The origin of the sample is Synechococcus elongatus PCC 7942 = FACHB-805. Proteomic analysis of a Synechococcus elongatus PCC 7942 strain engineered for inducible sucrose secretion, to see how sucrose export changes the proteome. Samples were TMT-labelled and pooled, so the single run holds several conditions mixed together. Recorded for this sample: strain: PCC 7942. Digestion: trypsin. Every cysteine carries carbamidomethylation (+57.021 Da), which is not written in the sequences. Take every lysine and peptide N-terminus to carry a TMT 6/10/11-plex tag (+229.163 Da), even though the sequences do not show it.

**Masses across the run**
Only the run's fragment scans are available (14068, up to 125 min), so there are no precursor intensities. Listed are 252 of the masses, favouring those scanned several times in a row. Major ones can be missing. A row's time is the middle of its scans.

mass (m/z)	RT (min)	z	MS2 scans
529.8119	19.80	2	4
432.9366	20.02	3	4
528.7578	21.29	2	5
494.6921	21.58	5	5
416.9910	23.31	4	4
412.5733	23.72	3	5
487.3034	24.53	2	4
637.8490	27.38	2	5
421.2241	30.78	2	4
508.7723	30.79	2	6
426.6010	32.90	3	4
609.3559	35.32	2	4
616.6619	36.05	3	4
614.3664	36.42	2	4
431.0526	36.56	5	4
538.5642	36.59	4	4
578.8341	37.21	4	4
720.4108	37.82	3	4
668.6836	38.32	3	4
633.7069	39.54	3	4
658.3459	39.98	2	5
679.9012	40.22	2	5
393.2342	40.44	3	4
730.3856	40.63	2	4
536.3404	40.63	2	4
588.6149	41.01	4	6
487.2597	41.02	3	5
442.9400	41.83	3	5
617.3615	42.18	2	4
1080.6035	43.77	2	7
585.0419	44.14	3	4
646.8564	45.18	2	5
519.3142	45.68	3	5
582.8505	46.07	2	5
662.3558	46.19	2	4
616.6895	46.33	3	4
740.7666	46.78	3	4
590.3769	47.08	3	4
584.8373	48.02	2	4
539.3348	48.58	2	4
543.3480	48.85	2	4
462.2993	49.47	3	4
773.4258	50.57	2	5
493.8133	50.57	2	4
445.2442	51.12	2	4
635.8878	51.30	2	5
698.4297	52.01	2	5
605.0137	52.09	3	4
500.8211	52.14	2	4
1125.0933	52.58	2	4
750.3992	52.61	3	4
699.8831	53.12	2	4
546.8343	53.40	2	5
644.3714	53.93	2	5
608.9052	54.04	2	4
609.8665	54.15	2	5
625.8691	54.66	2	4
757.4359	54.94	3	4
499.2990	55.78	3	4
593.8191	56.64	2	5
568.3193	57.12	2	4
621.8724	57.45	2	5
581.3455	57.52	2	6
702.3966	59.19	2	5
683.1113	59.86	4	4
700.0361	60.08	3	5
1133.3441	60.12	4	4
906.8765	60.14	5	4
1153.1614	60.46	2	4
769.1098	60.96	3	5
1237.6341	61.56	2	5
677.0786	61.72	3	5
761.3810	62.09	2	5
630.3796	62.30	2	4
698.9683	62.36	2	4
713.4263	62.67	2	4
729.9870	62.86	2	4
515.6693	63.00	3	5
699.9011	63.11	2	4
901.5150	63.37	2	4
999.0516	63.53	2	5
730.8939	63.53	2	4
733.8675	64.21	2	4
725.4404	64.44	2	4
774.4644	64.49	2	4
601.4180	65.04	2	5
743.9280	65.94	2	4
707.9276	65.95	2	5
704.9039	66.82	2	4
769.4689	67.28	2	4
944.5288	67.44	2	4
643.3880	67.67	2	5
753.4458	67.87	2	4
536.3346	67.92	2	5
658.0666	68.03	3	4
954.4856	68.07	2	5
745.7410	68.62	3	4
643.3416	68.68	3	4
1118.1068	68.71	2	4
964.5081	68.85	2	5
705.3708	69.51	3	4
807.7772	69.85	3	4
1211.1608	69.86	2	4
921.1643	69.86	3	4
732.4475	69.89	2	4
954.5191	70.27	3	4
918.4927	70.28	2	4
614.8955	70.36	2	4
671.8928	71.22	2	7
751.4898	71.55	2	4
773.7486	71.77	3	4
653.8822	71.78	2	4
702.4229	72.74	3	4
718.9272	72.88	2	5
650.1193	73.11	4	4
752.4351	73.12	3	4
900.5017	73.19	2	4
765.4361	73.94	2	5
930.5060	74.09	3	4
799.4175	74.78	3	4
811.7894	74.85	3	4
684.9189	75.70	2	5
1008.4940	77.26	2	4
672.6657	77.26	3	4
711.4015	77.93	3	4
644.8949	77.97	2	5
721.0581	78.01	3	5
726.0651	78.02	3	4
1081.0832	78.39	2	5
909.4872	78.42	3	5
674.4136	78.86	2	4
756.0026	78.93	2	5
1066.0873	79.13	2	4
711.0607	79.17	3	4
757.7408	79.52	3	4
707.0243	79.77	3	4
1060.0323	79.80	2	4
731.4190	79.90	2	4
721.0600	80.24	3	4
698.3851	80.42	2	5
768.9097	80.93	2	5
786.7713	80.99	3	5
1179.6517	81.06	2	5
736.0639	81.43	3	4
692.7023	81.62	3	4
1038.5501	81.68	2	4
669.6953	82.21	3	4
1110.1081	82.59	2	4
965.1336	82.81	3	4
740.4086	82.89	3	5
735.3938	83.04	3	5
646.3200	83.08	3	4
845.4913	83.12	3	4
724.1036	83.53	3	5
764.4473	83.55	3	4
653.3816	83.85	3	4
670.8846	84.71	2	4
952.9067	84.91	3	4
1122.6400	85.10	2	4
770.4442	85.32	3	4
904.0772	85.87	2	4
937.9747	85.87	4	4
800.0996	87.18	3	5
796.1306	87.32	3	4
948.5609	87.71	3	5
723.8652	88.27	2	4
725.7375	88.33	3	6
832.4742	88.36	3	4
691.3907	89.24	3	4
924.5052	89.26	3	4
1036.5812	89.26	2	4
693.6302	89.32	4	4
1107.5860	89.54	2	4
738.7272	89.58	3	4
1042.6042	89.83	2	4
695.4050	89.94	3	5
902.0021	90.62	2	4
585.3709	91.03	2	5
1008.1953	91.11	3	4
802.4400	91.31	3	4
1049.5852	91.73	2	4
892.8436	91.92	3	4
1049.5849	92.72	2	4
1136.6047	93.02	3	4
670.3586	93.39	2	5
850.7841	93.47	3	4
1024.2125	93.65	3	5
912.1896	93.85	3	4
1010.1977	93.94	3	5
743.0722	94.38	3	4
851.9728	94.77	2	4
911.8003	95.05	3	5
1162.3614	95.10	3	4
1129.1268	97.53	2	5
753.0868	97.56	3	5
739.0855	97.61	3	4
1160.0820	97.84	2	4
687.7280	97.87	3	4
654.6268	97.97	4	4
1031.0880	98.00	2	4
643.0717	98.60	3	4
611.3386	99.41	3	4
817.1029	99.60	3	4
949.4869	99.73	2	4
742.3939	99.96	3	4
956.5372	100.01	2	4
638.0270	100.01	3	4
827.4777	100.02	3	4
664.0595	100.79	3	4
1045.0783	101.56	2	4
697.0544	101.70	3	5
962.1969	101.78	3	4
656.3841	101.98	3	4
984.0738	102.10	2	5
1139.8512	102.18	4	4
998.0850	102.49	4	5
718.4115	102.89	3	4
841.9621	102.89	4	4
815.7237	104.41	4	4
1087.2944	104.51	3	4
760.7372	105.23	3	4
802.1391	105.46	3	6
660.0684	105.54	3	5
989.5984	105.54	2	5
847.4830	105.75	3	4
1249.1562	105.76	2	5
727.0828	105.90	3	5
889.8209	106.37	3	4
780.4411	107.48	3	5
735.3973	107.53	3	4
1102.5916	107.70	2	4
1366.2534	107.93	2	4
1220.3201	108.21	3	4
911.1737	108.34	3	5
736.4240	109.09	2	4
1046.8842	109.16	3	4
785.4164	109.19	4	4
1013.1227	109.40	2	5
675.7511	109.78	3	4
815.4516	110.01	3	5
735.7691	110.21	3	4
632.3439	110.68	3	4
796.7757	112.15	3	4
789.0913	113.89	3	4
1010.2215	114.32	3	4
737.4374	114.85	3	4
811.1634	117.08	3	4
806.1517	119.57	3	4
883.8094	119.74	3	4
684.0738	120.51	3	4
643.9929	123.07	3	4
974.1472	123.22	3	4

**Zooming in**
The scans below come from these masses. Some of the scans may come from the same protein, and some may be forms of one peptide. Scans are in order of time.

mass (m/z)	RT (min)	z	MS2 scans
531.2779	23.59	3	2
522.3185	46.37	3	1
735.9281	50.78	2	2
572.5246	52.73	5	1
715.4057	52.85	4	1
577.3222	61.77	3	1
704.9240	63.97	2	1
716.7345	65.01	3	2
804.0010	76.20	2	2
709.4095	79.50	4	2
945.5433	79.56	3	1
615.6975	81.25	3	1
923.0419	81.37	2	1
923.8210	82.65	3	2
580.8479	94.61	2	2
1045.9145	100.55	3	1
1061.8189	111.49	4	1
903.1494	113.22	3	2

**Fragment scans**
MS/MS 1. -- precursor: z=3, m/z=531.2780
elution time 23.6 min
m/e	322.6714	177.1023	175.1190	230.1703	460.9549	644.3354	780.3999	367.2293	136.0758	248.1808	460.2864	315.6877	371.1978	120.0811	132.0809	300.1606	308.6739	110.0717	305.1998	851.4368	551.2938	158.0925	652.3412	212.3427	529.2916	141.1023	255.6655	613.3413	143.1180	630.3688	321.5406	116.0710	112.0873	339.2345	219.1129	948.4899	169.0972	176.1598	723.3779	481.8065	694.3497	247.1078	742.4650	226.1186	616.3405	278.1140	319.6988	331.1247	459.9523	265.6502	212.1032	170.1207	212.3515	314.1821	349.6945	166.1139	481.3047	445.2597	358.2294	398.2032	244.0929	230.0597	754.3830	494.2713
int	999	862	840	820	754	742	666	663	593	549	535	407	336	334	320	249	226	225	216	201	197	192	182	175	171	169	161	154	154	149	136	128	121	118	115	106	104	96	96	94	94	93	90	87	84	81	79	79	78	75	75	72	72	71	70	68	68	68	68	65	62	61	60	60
Peak assignments: 110.0717 (imm H), 112.0873 (imm R-NH3), 136.0758 (imm Y), 141.1023 (internal-PA-CO), 158.0925 (y1-NH3), 169.0972 (internal-PA), 175.1190 (y1), 212.1032 (internal-NP), 226.1186 (internal-PAG), 230.1703 (tag ion), 265.6502 (b2 2+), 278.1140 (internal-YN), 314.1821 (y3-NH3), 322.6714 (b3 2+), 339.2345 (a1), 367.2293 (b1), 371.1978 (b4 2+), 398.2032 (b5-NH3 2+), 494.2713 (y4), 551.2938 (y5), 616.3405 (a3), 644.3354 (b3), 652.3412 (y6), 723.3779 (y7), 780.3999 (y8), 851.4368 (y9), 948.4899 (y10)
Interpretation: HYNPAGATGYGVR [near certain, 99%]

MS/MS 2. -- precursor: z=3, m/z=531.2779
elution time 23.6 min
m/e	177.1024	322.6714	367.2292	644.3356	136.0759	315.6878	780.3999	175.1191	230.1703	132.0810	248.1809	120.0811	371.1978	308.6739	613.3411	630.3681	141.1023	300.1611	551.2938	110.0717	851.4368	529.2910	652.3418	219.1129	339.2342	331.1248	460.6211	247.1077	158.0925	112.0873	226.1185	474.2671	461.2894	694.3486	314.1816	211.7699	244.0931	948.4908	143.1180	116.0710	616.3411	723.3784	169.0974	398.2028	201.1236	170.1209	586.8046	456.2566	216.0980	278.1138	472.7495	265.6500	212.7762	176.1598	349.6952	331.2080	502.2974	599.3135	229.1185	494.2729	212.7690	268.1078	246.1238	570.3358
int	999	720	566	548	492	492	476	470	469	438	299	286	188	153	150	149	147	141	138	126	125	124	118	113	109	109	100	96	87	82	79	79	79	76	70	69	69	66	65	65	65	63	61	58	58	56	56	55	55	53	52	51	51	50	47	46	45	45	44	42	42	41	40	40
Same precursor as scan 1 and at about the same time. Shared peaks include scan 1's y1, y4, y5, y6, y7, y8, y9 and y10.
Peak assignments: 110.0717 (imm H), 112.0873 (imm R-NH3), 136.0759 (imm Y), 141.1023 (internal-PA-CO), 158.0925 (y1-NH3), 169.0974 (internal-PA), 175.1191 (y1), 226.1185 (internal-PAG), 230.1703 (tag ion), 265.6500 (b2 2+), 278.1138 (internal-YN), 314.1816 (y3-NH3), 322.6714 (b3 2+), 331.2080 (y3), 339.2342 (a1), 367.2292 (b1), 371.1978 (b4 2+), 398.2028 (b5-NH3 2+), 494.2729 (y4), 502.2974 (a2), 551.2938 (y5), 616.3411 (a3), 644.3356 (b3), 652.3418 (y6), 723.3784 (y7), 780.3999 (y8), 851.4368 (y9), 948.4908 (y10)
Interpretation: HYNPAGATGYGVR [near certain, 99%]

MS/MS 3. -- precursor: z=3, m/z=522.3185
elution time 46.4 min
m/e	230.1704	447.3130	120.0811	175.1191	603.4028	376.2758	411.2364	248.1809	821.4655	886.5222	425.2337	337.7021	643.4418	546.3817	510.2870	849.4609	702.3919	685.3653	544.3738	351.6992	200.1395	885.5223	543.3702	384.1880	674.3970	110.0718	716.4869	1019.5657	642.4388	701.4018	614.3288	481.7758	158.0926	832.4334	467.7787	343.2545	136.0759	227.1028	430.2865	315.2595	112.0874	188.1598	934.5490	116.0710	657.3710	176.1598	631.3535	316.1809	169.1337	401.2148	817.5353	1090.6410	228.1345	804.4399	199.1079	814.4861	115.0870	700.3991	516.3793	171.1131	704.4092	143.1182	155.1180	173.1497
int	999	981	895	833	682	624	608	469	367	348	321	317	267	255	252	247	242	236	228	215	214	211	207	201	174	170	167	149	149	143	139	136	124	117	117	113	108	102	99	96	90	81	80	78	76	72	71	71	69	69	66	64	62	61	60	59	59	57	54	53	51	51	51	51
Peak assignments: 112.0874 (imm R-NH3), 120.0811 (imm F), 143.1182 (internal-LG-CO), 171.1131 (internal-LG), 228.1345 (internal-GVA), 230.1704 (tag ion), 316.1809 (b4 2+), 351.6992 (b5 2+), 376.2758 (y1), 425.2337 (b6 2+), 430.2865 (y2-NH3), 447.3130 (y2), 481.7758 (b7 2+), 510.2870 (b8 2+), 546.3817 (y3), 603.4028 (y4), 614.3288 (b4-NH3), 631.3535 (b4), 674.3970 (a5), 685.3653 (b5-NH3), 702.3919 (b5), 716.4869 (y5), 821.4655 (a6), 832.4334 (b6-NH3), 849.4609 (b6), 1019.5657 (b8)
Interpretation: RGMGAFLGVAK [near certain, 99%]
Another precursor seems to contribute: LSLVPER [z=2] - 175.1191 (y1), 401.2148 (y3), 543.3702 (b3), 642.4388 (b4), 700.3991 (y6)

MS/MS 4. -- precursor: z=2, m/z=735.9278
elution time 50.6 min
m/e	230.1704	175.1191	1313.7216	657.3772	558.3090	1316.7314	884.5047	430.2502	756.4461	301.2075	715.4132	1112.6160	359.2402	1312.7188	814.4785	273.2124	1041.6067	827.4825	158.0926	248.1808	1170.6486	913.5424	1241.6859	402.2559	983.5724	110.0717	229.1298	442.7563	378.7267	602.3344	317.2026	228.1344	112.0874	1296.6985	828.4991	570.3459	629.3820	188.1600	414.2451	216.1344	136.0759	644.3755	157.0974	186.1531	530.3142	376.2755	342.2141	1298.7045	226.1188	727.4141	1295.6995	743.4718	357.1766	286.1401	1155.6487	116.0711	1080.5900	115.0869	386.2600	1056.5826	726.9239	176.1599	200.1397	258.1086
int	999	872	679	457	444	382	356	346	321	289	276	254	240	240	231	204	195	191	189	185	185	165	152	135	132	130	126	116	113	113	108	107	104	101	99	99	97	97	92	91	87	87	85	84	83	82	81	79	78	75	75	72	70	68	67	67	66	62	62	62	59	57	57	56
Peak assignments: 112.0874 (imm R-NH3), 157.0974 (internal-GV), 158.0926 (y1-NH3), 175.1191 (y1), 200.1397 (internal-QV-CO), 228.1344 (internal-QV), 229.1298 (y2-NH3), 230.1704 (tag ion), 258.1086 (internal-EQ), 273.2124 (a1), 286.1401 (internal-GVE), 301.2075 (b1), 342.2141 (y3-NH3), 357.1766 (internal-EQV), 359.2402 (y3), 402.2559 (a2), 430.2502 (b2), 530.3142 (a3), 558.3090 (b3), 629.3820 (a4), 644.3755 (y6), 657.3772 (b4), 715.4132 (y7), 726.9239 (prec-H2O 2+), 727.4141 (prec-NH3 2+), 756.4461 (b5), 814.4785 (y8), 827.4825 (b6), 884.5047 (b7), 913.5424 (y9), 983.5724 (b8), 1041.6067 (y10), 1112.6160 (b9), 1170.6486 (y11)
Interpretation: AEQVVAGVELAR [near certain, 99%]
Another precursor seems to contribute: SVGELLQNQVR [z=2] - 602.3344 (b4), 828.4991 (b6), 1056.5826 (y9), 1155.6487 (y10)

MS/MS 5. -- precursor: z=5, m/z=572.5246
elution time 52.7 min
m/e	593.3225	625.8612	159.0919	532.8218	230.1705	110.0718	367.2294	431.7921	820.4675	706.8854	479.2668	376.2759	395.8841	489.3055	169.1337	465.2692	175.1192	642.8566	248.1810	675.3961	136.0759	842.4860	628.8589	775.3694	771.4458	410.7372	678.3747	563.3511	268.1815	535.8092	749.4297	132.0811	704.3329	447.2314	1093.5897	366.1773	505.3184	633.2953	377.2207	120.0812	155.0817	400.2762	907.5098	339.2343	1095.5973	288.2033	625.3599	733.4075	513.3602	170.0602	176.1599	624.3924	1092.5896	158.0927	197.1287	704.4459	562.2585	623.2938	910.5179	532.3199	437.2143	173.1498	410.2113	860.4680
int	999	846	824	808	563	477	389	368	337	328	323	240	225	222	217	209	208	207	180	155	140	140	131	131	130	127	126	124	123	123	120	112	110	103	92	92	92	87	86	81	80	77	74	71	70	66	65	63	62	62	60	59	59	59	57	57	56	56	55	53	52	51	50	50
Peak assignments: 110.0718 (imm H), 155.0817 (internal-GP), 159.0919 (imm W), 169.1337 (internal-PV-CO), 197.1287 (internal-PV), 230.1705 (tag ion), 339.2343 (a1), 366.1773 (internal-HLD), 367.2294 (b1), 376.2759 (y1), 395.8841 (b8 3+), 410.7372 (b5 2+), 431.7921 (y3 2+), 437.2143 (internal-AHLD), 479.2668 (b6 2+), 489.3055 (y4 2+), 505.3184 (y2), 532.8218 (y5 2+), 535.8092 (b7 2+), 563.3511 (b3), 593.3225 (b8 2+), 625.8612 (y6 2+), 642.8566 (b9 2+), 675.3961 (y7 2+), 678.3747 (b10 2+), 706.8854 (b11 2+), 749.4297 (b4), 820.4675 (b5)
Interpretation: HPVWAHLDVAGPVWSDKEK [near certain, 99%]
Another precursor seems to contribute: TPLTEAVAAADSQGR [z=3] - 175.1192 (y1), 447.2314 (y4), 562.2585 (y5), 633.2953 (y6), 704.3329 (y7), 771.4458 (b5), 775.3694 (y8), 842.4860 (b6)

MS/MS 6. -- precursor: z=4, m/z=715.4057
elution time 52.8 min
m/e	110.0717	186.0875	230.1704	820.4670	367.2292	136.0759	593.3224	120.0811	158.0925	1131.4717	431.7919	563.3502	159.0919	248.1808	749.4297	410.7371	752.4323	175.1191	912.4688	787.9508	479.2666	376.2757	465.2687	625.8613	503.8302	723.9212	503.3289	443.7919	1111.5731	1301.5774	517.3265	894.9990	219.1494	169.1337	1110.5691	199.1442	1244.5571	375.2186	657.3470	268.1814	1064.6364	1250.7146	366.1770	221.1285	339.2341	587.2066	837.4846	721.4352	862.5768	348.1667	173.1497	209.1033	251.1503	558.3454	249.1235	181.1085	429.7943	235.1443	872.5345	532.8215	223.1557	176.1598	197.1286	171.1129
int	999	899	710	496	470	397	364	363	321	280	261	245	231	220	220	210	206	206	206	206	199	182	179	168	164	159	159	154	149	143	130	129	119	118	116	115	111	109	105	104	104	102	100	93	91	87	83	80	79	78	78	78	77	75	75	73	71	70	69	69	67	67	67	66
The same neutral mass as scan 5, in a different charge state and at about the same time. The peaks in common include scan 5's b5, b5 2+, b6 2+, b8 2+, y1, y3 2+, y5 2+ and y6 2+.
Peak assignments: 110.0717 (imm H), 159.0919 (imm W), 169.1337 (internal-PV-CO), 171.1129 (internal-VA), 181.1085 (internal-AH-CO), 197.1286 (internal-PV), 209.1033 (internal-AH), 223.1557 (internal-HL-CO), 230.1704 (tag ion), 251.1503 (internal-HL), 339.2341 (a1), 366.1770 (internal-HLD), 367.2292 (b1), 375.2186 (b4 2+), 376.2757 (y1), 410.7371 (b5 2+), 431.7919 (y3 2+), 479.2666 (b6 2+), 532.8215 (y5 2+), 563.3502 (b3), 593.3224 (b8 2+), 625.8613 (y6 2+), 721.4352 (a4), 723.9212 (y8 2+), 749.4297 (b4), 752.4323 (y9 2+), 787.9508 (y10 2+), 820.4670 (b5), 837.4846 (y11 2+), 862.5768 (y3), 894.9990 (y12 2+), 1064.6364 (y5), 1250.7146 (y6)
Interpretation: HPVWAHLDVAGPVWSDKEK [near certain, 99%]

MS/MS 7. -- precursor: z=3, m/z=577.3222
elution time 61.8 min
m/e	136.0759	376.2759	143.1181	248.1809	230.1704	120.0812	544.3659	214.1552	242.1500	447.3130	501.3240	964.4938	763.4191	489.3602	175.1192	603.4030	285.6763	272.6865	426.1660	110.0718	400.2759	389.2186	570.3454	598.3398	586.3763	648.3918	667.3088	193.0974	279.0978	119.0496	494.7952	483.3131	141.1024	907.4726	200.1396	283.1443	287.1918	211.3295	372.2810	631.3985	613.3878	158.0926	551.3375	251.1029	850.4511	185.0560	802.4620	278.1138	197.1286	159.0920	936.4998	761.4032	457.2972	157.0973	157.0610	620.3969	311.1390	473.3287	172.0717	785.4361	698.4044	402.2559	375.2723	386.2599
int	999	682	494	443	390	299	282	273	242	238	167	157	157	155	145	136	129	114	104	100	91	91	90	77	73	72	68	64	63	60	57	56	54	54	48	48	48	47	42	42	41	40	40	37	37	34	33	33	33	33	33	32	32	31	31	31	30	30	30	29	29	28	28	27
Peak assignments: 120.0812 (imm F), 136.0759 (imm Y), 230.1704 (tag ion), 278.1138 (internal-YN), 287.1918 (b1), 372.2810 (a2), 376.2759 (y1), 400.2759 (b2), 473.3287 (a3), 483.3131 (b3-H2O), 489.3602 (y2), 501.3240 (b3), 586.3763 (y3-NH3), 603.4030 (y3), 620.3969 (a4), 648.3918 (b4), 763.4191 (b5), 850.4511 (b6), 907.4726 (b7), 936.4998 (a8), 964.4938 (b8)
Interpretation: GLTFDSGGYNIK [near certain, 99%]

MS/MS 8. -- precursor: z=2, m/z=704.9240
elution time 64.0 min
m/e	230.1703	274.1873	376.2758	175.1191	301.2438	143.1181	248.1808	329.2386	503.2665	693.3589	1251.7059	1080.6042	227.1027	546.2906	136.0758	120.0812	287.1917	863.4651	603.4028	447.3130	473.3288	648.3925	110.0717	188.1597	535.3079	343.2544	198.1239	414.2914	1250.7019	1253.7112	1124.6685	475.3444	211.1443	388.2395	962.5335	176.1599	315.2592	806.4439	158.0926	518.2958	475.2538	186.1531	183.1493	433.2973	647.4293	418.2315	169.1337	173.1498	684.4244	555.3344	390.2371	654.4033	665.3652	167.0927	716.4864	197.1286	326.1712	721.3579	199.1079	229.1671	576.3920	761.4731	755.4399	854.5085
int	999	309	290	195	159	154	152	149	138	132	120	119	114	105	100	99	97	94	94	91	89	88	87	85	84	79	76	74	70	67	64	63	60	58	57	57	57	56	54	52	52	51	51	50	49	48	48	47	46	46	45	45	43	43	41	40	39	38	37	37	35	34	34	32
Relative to scan 3, the neutral mass is about 156.10 Da lighter. The peaks in common include that scan's y1, y2, y4 and y5. Moved by the same mass: that scan's b4 to 475.2538 (b3 here), b5 to 546.2906 (b4 here), b6 to 693.3589 (b5 here), b8 to 863.4651 (b7 here).
Peak assignments: 120.0812 (imm F), 230.1703 (tag ion), 287.1917 (b1), 376.2758 (y1), 390.2371 (a2), 418.2315 (b2), 447.3130 (y2), 475.2538 (b3), 518.2958 (a4), 546.2906 (b4), 603.4028 (y4), 665.3652 (a5), 693.3589 (b5), 716.4864 (y5), 806.4439 (b6), 863.4651 (b7), 962.5335 (b8)
Interpretation: GMGAFLGVAK [near certain, 99%]
Another precursor seems to contribute: GTFLIATVK [z=2] - 388.2395 (b2), 475.3444 (y2), 535.3079 (b3), 576.3920 (y3), 647.4293 (y4), 648.3925 (b4), 761.4731 (b5)

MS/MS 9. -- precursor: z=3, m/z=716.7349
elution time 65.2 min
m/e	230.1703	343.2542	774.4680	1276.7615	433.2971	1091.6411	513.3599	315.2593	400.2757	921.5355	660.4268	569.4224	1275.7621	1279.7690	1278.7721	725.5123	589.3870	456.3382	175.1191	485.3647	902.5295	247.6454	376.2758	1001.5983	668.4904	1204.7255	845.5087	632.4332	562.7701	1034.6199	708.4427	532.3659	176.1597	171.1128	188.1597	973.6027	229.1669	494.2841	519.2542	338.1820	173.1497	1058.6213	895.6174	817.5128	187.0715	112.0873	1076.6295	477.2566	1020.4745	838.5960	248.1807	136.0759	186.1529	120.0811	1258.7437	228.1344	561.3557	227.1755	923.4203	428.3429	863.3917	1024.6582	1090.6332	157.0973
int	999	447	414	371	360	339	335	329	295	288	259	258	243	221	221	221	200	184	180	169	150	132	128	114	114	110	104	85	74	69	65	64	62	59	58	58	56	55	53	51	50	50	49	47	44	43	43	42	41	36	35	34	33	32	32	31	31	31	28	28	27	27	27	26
Peak assignments: 112.0873 (imm R-NH3), 136.0759 (imm Y), 175.1191 (y1), 228.1344 (internal-GLG), 230.1703 (tag ion), 247.6454 (y3 2+), 315.2593 (a1), 343.2542 (b1), 428.3429 (a2), 456.3382 (b2), 477.2566 (y3-NH3), 494.2841 (y3), 519.2542 (y8 2+), 562.7701 (y9 2+), 569.4224 (b3), 668.4904 (b4), 725.5123 (b5), 838.5960 (b6), 895.6174 (b7), 923.4203 (y7-NH3), 1020.4745 (y8-NH3), 1024.6582 (b8)
Interpretation: LILVGLGESPTTEDYRR [near certain, 99%]

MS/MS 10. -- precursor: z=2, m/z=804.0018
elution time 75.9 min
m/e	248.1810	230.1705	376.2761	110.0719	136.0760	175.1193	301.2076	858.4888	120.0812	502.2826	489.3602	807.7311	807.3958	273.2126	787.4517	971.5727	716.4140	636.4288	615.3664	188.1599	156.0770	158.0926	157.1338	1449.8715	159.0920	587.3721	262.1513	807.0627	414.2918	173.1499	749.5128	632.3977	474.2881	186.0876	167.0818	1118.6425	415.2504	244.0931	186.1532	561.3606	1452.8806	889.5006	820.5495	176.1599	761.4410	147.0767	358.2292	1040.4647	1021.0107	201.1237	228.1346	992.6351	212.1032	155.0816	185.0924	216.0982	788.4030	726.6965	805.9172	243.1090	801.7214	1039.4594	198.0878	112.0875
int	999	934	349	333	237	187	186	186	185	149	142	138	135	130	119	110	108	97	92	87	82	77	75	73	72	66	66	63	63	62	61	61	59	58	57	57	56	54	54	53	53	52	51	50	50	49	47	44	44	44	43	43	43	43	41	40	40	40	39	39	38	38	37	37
Peak assignments: 120.0812 (imm F), 230.1705 (tag ion), 273.2126 (a1), 301.2076 (b1), 358.2292 (b2), 376.2761 (y1), 415.2504 (b3), 474.2881 (a4), 489.3602 (y2), 502.2826 (b4), 587.3721 (a5), 615.3664 (b5), 636.4288 (y3), 716.4140 (b6), 749.5128 (y4), 787.4517 (b7), 820.5495 (y5), 858.4888 (b8), 971.5727 (b9), 992.6351 (y7), 1118.6425 (b10)
Interpretation: AGGSITAALFLK [near certain, 99%]

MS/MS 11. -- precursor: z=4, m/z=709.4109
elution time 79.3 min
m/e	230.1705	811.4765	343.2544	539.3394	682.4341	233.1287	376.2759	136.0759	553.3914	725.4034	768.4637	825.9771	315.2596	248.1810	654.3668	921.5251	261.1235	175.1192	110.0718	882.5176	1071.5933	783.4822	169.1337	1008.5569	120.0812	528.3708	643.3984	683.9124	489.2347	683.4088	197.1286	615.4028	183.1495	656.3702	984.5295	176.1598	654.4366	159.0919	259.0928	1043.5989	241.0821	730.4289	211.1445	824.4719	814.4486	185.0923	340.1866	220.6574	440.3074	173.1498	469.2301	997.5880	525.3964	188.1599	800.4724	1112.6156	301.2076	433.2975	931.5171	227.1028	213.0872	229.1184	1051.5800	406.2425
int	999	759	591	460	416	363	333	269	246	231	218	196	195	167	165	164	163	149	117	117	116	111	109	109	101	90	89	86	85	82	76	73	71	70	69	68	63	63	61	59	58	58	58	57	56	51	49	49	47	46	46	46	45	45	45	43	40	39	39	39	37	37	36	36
Peak assignments: 136.0759 (imm Y), 169.1337 (internal-PV-CO), 183.1495 (internal-PL-CO), 185.0923 (internal-SP), 197.1286 (internal-PV), 211.1445 (internal-PL), 227.1028 (internal-EP), 229.1184 (internal-LD), 230.1705 (tag ion), 233.1287 (internal-PY-CO), 241.0821 (internal-EE-H2O), 259.0928 (internal-EE), 261.1235 (internal-PY), 315.2596 (a1), 340.1866 (internal-PLE), 343.2544 (b1), 376.2759 (y1), 440.3074 (b2), 469.2301 (internal-PLEE), 489.2347 (internal-PYLD), 525.3964 (a3), 528.3708 (internal-GLK), 539.3394 (y2), 553.3914 (b3), 615.4028 (internal-GLKS), 643.3984 (internal-DGLK), 654.3668 (y3), 654.4366 (a4), 682.4341 (b4), 683.4088 (y8 2+), 683.9124 (y8 2+ 13C), 725.4034 (y4), 768.4637 (y10 2+), 783.4822 (a5), 811.4765 (b5), 824.4719 (y5), 825.9771 (y11 2+), 882.5176 (y12 2+), 921.5251 (y6), 1008.5569 (y7), 1043.5989 (a7), 1071.5933 (b7)
Interpretation: LPLEEPYLDGLKSPVADYK [near certain, 99%]

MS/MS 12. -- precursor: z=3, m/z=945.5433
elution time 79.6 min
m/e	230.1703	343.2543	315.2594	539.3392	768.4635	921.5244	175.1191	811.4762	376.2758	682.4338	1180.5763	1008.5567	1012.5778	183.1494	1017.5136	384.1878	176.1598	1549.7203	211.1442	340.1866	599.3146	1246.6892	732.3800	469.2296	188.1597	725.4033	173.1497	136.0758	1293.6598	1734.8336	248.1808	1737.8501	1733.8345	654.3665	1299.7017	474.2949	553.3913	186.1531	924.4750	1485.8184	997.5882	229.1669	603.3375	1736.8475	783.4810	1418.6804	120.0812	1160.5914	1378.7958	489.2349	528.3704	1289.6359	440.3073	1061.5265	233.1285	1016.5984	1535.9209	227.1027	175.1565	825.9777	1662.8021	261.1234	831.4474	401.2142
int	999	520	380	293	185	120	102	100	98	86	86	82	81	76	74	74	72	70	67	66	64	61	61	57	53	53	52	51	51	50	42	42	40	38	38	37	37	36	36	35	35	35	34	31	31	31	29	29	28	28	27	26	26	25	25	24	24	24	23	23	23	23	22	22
The same neutral mass as scan 11, in a different charge state and at about the same time. Recurring here: that scan's y1, y2, y3, y4, y6, y7, y10 2+ and y11 2+.
Peak assignments: 136.0758 (imm Y), 183.1494 (internal-PL-CO), 211.1442 (internal-PL), 227.1027 (internal-EP), 230.1703 (tag ion), 233.1285 (internal-PY-CO), 261.1234 (internal-PY), 315.2594 (a1), 340.1866 (internal-PLE), 343.2543 (b1), 376.2758 (y1), 440.3073 (b2), 469.2296 (internal-PLEE), 489.2349 (internal-PYLD), 528.3704 (internal-GLK), 539.3392 (y2), 553.3913 (b3), 654.3665 (y3), 682.4338 (b4), 725.4033 (y4), 768.4635 (y10 2+), 783.4810 (a5), 811.4762 (b5), 825.9777 (y11 2+), 921.5244 (y6), 1008.5567 (y7), 1012.5778 (y14 2+), 1246.6892 (y18 2+), 1299.7017 (b9), 1535.9209 (y10)
Interpretation: LPLEEPYLDGLKSPVADYK [near certain, 99%]
Another precursor seems to contribute: LMEEVDAYIPTPER [z=2] - 175.1191 (y1), 401.2142 (y3), 474.2949 (b2), 599.3146 (y5), 603.3375 (b3), 732.3800 (b4), 831.4474 (b5), 1017.5136 (b7), 1061.5265 (y9), 1160.5914 (y10), 1180.5763 (b8), 1289.6359 (y11), 1293.6598 (b9), 1418.6804 (y12), 1549.7203 (y13)

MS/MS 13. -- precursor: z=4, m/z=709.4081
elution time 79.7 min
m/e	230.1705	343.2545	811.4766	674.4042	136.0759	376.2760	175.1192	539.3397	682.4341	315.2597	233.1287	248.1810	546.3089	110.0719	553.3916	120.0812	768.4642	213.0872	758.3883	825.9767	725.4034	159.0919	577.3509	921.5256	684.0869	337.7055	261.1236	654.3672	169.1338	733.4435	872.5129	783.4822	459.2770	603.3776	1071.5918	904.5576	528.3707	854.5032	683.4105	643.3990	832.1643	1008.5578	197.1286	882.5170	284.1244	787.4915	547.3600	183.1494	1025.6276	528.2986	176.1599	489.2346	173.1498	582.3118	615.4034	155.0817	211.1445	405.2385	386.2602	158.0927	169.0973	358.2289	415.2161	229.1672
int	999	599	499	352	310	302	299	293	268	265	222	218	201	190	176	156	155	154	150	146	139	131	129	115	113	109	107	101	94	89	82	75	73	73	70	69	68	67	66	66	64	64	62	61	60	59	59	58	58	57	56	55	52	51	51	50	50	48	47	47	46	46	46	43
The same neutral mass as scan 12, in a different charge state and at about the same time. Recurring here: that scan's y1, y2, y3, y4, y6, y7, y10 2+ and y11 2+.
Peak assignments: 136.0759 (imm Y), 169.1338 (internal-PV-CO), 183.1494 (internal-PL-CO), 197.1286 (internal-PV), 211.1445 (internal-PL), 230.1705 (tag ion), 233.1287 (internal-PY-CO), 261.1236 (internal-PY), 315.2597 (a1), 343.2545 (b1), 376.2760 (y1), 489.2346 (internal-PYLD), 528.3707 (internal-GLK), 539.3397 (y2), 553.3916 (b3), 615.4034 (internal-GLKS), 643.3990 (internal-DGLK), 654.3672 (y3), 674.4042 (y8-H2O 2+), 682.4341 (b4), 683.4105 (y8 2+), 725.4034 (y4), 768.4642 (y10 2+), 783.4822 (a5), 811.4766 (b5), 825.9767 (y11 2+), 882.5170 (y12 2+), 921.5256 (y6), 1008.5578 (y7), 1071.5918 (b7)
Interpretation: LPLEEPYLDGLKSPVADYK [near certain, 99%]

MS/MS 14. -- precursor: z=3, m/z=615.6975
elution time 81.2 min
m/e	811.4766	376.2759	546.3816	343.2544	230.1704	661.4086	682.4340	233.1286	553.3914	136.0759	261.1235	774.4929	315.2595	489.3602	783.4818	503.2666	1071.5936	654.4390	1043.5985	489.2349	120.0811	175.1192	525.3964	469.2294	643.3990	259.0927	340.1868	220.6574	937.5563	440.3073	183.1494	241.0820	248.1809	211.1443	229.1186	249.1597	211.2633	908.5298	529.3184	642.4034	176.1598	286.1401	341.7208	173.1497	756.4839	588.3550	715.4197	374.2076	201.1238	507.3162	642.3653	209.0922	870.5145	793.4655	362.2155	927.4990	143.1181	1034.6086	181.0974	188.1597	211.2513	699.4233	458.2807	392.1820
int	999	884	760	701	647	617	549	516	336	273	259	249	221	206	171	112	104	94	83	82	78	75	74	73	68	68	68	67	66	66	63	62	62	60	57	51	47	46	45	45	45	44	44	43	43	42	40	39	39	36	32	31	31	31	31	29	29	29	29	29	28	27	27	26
Against scan 13, the neutral mass is about 989.53 Da lighter. The peaks in common include that scan's b1, b3, b4, b5, b7 and y1.
Peak assignments: 136.0759 (imm Y), 183.1494 (internal-PL-CO), 201.1238 (internal-LD-CO), 211.1443 (internal-PL), 229.1186 (internal-LD), 230.1704 (tag ion), 233.1286 (internal-PY-CO), 241.0820 (internal-EE-H2O), 259.0927 (internal-EE), 261.1235 (internal-PY), 286.1401 (internal-LDG), 315.2595 (a1), 340.1868 (internal-PLE), 343.2544 (b1), 374.2076 (internal-PYL), 376.2759 (y1), 392.1820 (internal-YLD), 440.3073 (b2), 469.2294 (internal-PLEE), 489.2349 (internal-PYLD), 489.3602 (y2), 525.3964 (a3), 546.3816 (y3), 553.3914 (b3), 643.3990 (y4-H2O), 654.4390 (a4), 661.4086 (y4), 682.4340 (b4), 756.4839 (y5-H2O), 774.4929 (y5), 783.4818 (a5), 793.4655 (b5-H2O), 811.4766 (b5), 908.5298 (b6), 937.5563 (y6), 1034.6086 (y7), 1043.5985 (a7), 1071.5936 (b7)
Interpretation: LPLEEPYLDGLK [near certain, 99%]

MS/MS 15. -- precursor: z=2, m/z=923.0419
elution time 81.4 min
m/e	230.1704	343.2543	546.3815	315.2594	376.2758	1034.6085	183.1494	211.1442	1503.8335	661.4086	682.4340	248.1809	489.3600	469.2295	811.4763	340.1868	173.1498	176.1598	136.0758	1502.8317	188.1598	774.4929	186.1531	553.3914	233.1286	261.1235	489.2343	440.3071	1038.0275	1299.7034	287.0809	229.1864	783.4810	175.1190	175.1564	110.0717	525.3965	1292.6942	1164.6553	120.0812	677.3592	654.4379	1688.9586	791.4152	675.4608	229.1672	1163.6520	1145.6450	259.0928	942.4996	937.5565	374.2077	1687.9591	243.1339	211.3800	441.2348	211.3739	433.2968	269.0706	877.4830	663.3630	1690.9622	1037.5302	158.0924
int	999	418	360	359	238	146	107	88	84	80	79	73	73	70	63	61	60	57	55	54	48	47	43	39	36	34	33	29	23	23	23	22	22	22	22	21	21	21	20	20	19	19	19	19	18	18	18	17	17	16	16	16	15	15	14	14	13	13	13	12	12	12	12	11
The same neutral mass as scan 14, at another charge and at about the same time. The peaks in common include that scan's b5, y1, y2, y3, y4, y5, y6 and y7.
Peak assignments: 136.0758 (imm Y), 183.1494 (internal-PL-CO), 211.1442 (internal-PL), 230.1704 (tag ion), 233.1286 (internal-PY-CO), 243.1339 (internal-LE), 259.0928 (internal-EE), 261.1235 (internal-PY), 315.2594 (a1), 340.1868 (internal-PLE), 343.2543 (b1), 374.2077 (internal-PYL), 376.2758 (y1), 440.3071 (b2), 469.2295 (internal-PLEE), 489.2343 (internal-PYLD), 489.3600 (y2), 525.3965 (a3), 546.3815 (y3), 553.3914 (b3), 654.4379 (a4), 661.4086 (y4), 682.4340 (b4), 774.4929 (y5), 783.4810 (a5), 811.4763 (b5), 937.5565 (y6), 1034.6085 (y7), 1145.6450 (y8-H2O), 1163.6520 (y8), 1164.6553 (y8 13C), 1292.6942 (y9), 1299.7034 (b9), 1502.8317 (y11), 1503.8335 (y11 13C)
Interpretation: LPLEEPYLDGLK [near certain, 99%]

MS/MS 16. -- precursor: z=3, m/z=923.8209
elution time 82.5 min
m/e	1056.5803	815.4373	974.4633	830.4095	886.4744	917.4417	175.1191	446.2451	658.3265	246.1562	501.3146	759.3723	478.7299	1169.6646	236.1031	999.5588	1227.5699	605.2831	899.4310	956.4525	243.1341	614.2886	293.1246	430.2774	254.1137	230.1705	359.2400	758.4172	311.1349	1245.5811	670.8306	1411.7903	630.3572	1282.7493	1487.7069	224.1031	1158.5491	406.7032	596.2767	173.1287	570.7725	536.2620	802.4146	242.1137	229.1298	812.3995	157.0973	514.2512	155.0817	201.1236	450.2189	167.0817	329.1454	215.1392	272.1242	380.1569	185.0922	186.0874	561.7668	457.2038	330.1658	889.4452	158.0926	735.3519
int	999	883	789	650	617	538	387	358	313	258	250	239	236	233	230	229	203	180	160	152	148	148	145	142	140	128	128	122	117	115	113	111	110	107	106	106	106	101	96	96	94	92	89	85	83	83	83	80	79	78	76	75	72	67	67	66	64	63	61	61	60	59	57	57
Peak assignments: 155.0817 (internal-GP), 157.0973 (internal-PS-CO), 158.0926 (y1-NH3), 167.0817 (internal-PS-H2O), 173.1287 (internal-SI-CO), 175.1191 (y1), 185.0922 (internal-PS), 186.0874 (internal-GQ), 201.1236 (internal-SI), 215.1392 (internal-IE-CO), 224.1031 (internal-SGP-H2O), 229.1298 (y2-NH3), 230.1705 (tag ion), 242.1137 (internal-SGP), 243.1341 (internal-IE), 246.1562 (y2), 254.1137 (internal-PSS-H2O), 272.1242 (internal-PSS), 311.1349 (internal-QEA-H2O), 329.1454 (internal-QEA), 330.1658 (internal-SIE), 359.2400 (y3), 430.2774 (y4), 446.2451 (b2), 501.3146 (y5), 514.2512 (internal-PSSIE), 630.3572 (y6), 658.3265 (b4), 758.4172 (y7), 759.3723 (b5), 802.4146 (a6), 812.3995 (b6-H2O), 815.4373 (y8), 830.4095 (b6), 886.4744 (y9), 889.4452 (a7), 899.4310 (b7-H2O), 917.4417 (b7), 956.4525 (b8-H2O), 974.4633 (b8), 999.5588 (y10), 1056.5803 (y11), 1158.5491 (b10), 1169.6646 (y12), 1227.5699 (b11-H2O), 1245.5811 (b11), 1282.7493 (y13), 1411.7903 (y14), 1487.7069 (b13)
Interpretation: SEPDTASGPSSIELLGLAGQEAAIAR [near certain, 99%]

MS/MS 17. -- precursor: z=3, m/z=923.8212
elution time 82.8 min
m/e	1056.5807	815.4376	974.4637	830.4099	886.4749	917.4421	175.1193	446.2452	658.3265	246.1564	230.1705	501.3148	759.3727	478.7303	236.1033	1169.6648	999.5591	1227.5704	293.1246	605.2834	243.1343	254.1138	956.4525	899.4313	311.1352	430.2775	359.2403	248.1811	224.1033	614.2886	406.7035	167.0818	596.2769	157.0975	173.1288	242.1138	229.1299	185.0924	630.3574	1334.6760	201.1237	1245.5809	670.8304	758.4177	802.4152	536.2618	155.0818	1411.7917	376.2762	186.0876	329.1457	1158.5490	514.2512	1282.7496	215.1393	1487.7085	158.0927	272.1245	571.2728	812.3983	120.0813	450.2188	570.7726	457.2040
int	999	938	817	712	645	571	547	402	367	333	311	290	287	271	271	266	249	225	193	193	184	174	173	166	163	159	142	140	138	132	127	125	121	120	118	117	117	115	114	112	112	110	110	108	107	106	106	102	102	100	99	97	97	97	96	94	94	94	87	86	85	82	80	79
Same precursor as scan 16 and at about the same time. Shared peaks include scan 16's y7, y8, y9, y10, y11, y12, y13 and y14.
Peak assignments: 155.0818 (internal-GP), 157.0975 (internal-PS-CO), 158.0927 (y1-NH3), 167.0818 (internal-PS-H2O), 173.1288 (internal-SI-CO), 175.1193 (y1), 185.0924 (internal-PS), 186.0876 (internal-GQ), 201.1237 (internal-SI), 215.1393 (internal-IE-CO), 224.1033 (internal-SGP-H2O), 229.1299 (y2-NH3), 230.1705 (tag ion), 242.1138 (internal-SGP), 243.1343 (internal-IE), 246.1564 (y2), 254.1138 (internal-PSS-H2O), 272.1245 (internal-PSS), 311.1352 (internal-QEA-H2O), 329.1457 (internal-QEA), 359.2403 (y3), 430.2775 (y4), 446.2452 (b2), 501.3148 (y5), 514.2512 (internal-PSSIE), 630.3574 (y6), 658.3265 (b4), 758.4177 (y7), 759.3727 (b5), 802.4152 (a6), 812.3983 (b6-H2O), 815.4376 (y8), 830.4099 (b6), 886.4749 (y9), 899.4313 (b7-H2O), 917.4421 (b7), 956.4525 (b8-H2O), 974.4637 (b8), 999.5591 (y10), 1056.5807 (y11), 1158.5490 (b10), 1169.6648 (y12), 1227.5704 (b11-H2O), 1245.5809 (b11), 1282.7496 (y13), 1411.7917 (y14), 1487.7085 (b13)
Interpretation: SEPDTASGPSSIELLGLAGQEAAIAR [near certain, 99%]

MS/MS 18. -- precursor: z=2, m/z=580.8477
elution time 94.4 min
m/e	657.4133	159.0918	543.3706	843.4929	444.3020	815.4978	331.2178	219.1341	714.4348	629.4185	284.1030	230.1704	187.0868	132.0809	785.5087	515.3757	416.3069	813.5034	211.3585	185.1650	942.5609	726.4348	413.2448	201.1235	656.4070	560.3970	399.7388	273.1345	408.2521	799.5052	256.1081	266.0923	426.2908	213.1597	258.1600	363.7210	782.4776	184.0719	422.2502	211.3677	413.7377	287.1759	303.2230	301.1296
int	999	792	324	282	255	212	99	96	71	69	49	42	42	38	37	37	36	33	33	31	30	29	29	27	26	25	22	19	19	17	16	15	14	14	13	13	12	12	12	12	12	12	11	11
Peak assignments: 159.0918 (imm W), 185.1650 (internal-LV-CO), 201.1235 (y2-H2O), 213.1597 (internal-LV), 219.1341 (y2), 230.1704 (tag ion), 273.1345 (internal-NW-CO), 301.1296 (internal-NW), 303.2230 (a1), 331.2178 (b1), 416.3069 (a2), 426.2908 (b2-H2O), 444.3020 (b2), 515.3757 (a3), 543.3706 (b3), 629.4185 (a4), 657.4133 (b4), 815.4978 (a5), 843.4929 (b5), 942.5609 (b6)
Interpretation: TLVNWVLS [near certain, 99%]

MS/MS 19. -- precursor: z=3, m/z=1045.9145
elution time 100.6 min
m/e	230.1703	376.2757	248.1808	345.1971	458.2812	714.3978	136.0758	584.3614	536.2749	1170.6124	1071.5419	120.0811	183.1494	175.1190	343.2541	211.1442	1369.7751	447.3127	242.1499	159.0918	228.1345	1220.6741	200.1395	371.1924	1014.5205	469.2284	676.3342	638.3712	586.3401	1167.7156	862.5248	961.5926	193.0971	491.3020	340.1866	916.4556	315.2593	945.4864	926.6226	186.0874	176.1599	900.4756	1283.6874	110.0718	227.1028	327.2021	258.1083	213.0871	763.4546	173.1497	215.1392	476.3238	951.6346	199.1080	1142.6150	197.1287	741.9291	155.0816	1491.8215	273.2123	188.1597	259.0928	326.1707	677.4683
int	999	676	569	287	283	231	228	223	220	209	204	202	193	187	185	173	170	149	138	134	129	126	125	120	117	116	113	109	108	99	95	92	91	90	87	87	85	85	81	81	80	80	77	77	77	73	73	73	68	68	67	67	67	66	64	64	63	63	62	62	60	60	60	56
Peak assignments: 120.0811 (imm F), 159.0918 (imm W), 230.1703 (tag ion), 315.2593 (a1), 343.2541 (b1), 371.1924 (internal-LQE), 376.2757 (y1), 447.3127 (y2), 458.2812 (b2), 476.3238 (y4 2+), 584.3614 (y6 2+), 586.3401 (b3), 714.3978 (b4), 741.9291 (y9 2+), 900.4756 (b5), 951.6346 (y4), 1014.5205 (b6), 1071.5419 (b7), 1142.6150 (a8), 1167.7156 (y6), 1170.6124 (b8), 1283.6874 (b9), 1369.7751 (y8)
Interpretation: LDQQWNGVLQELISDSEFKAK [near certain, 99%]

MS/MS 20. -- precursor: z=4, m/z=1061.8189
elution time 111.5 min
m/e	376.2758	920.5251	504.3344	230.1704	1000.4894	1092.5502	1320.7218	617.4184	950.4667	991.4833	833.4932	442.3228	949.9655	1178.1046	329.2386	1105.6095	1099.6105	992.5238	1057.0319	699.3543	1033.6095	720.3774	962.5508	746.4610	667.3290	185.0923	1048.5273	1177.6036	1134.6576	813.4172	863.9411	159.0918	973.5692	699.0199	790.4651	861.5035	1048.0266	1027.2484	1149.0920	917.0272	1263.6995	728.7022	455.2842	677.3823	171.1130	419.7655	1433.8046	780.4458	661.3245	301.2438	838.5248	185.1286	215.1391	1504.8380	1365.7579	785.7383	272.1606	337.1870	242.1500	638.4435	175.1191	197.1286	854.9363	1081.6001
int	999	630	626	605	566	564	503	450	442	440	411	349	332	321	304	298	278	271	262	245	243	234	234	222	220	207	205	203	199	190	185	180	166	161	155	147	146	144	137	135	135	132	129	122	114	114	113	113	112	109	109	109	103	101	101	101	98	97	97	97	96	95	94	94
Peak assignments: 159.0918 (imm W), 171.1130 (internal-LG), 185.1286 (internal-AI), 197.1286 (internal-TL-H2O), 215.1391 (internal-TL), 230.1704 (tag ion), 242.1500 (internal-LQ), 272.1606 (internal-GLT), 376.2758 (y1), 504.3344 (y2), 617.4184 (y3), 677.3823 (b4), 720.3774 (b11 2+), 746.4610 (y4), 790.4651 (b5), 813.4172 (b12 2+), 833.4932 (y5), 854.9363 (b13-H2O 2+), 861.5035 (b6), 863.9411 (b13 2+), 920.5251 (y6), 949.9655 (b15 2+), 950.4667 (b15 2+ 13C), 962.5508 (b7), 991.4833 (b16-H2O 2+), 1000.4894 (b16 2+), 1033.6095 (y7), 1048.0266 (b17-H2O 2+), 1048.5273 (b17-NH3 2+), 1057.0319 (b17 2+), 1081.6001 (b8-H2O), 1092.5502 (b18 2+), 1099.6105 (b8), 1134.6576 (y8), 1149.0920 (b19 2+), 1177.6036 (b20 2+), 1178.1046 (b20 2+ 13C), 1263.6995 (y9), 1320.7218 (y10), 1433.8046 (y11), 1504.8380 (y12)
Interpretation: TFQAIATHPQDWTGDTLALGLTTAAIGETLSSELQK [near certain, 99%]

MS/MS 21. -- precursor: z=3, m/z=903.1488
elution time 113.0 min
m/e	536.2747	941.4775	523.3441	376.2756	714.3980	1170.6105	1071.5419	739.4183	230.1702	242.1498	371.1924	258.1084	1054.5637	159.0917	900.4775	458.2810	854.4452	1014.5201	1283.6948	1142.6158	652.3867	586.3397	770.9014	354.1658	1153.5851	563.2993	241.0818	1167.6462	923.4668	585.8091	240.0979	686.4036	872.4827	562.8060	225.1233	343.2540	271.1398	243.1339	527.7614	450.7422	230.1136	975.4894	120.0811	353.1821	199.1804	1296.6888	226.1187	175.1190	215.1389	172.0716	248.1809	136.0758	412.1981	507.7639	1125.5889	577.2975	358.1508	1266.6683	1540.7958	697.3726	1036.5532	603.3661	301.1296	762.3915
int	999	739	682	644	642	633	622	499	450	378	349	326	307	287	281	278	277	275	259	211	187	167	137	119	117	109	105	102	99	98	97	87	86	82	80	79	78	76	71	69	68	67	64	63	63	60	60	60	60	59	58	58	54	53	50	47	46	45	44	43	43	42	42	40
Relative to scan 19, this peptide measures about 428.30 Da lighter. Shared peaks include scan 19's b3, b4, b5, b6, b7, b8, b9 and y1. Moved by the same mass: scan 19's y4 to 523.3441 (y2 here), y6 to 739.4183 (y4 here), y8 to 941.4775 (y6 here).
Peak assignments: 120.0811 (imm F), 159.0917 (imm W), 172.0716 (internal-NG), 215.1389 (internal-EL-CO), 225.1233 (internal-EL-H2O), 230.1136 (internal-QE-CO), 230.1702 (tag ion), 240.0979 (internal-QE-H2O), 242.1498 (internal-LQ), 243.1339 (internal-EL), 258.1084 (internal-QE), 271.1398 (internal-NGV), 301.1296 (internal-WN), 343.2540 (b1), 353.1821 (internal-LQE-H2O), 358.1508 (internal-WNG), 371.1924 (internal-LQE), 376.2756 (y1), 458.2810 (b2), 523.3441 (y2), 586.3397 (b3), 652.3867 (y3), 686.4036 (a4), 697.3726 (b4-NH3), 714.3980 (b4), 739.4183 (y4), 854.4452 (y5), 872.4827 (a5), 900.4775 (b5), 923.4668 (y6-H2O), 941.4775 (y6), 1014.5201 (b6), 1036.5532 (y7-H2O), 1054.5637 (y7), 1071.5419 (b7), 1125.5889 (y17 2+), 1142.6158 (a8), 1153.5851 (b8-NH3), 1167.6462 (y8), 1170.6105 (b8), 1266.6683 (b9-NH3), 1283.6948 (b9), 1296.6888 (y9), 1540.7958 (b11)
Interpretation: LDQQWNGVLQELISDSEFK [near certain, 99%]

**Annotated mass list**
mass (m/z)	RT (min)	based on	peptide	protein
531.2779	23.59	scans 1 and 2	HYNPAGATGYGVR	pepA
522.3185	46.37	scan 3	RGMGAFLGVAK	pepA
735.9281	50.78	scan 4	AEQVVAGVELAR	pepA
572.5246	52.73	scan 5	HPVWAHLDVAGPVWSDKEK	pepA
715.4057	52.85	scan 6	HPVWAHLDVAGPVWSDKEK	pepA
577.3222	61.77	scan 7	GLTFDSGGYNIK	pepA
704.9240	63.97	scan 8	GMGAFLGVAK	pepA
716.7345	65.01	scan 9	LILVGLGESPTTEDYRR	pepA
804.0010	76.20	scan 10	AGGSITAALFLK	pepA
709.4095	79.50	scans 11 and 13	LPLEEPYLDGLKSPVADYK	pepA
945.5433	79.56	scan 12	LPLEEPYLDGLKSPVADYK	pepA
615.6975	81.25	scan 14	LPLEEPYLDGLK	pepA
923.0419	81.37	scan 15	LPLEEPYLDGLK	pepA
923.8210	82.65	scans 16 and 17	SEPDTASGPSSIELLGLAGQEAAIAR	pepA
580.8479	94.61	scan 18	TLVNWVLS	pepA
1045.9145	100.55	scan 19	LDQQWNGVLQELISDSEFKAK	pepA
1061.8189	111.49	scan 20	TFQAIATHPQDWTGDTLALGLTTAAIGETLSSELQK	pepA
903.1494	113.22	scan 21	LDQQWNGVLQELISDSEFK	pepA

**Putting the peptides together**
- Scans 1, 2, 3, 4, 5, 6, 7, 8, 9, 10, 11, 12, 13, 14, 15, 16, 17, 18, 19, 20 and 21: 15 peptides of Probable cytosol aminopeptidase (pepA, O06865). These scans cover residues 2-58, 74-90, 140-177, 218-228, 257-268, 407-425, 431-442 and 447-486 of its 486 residues.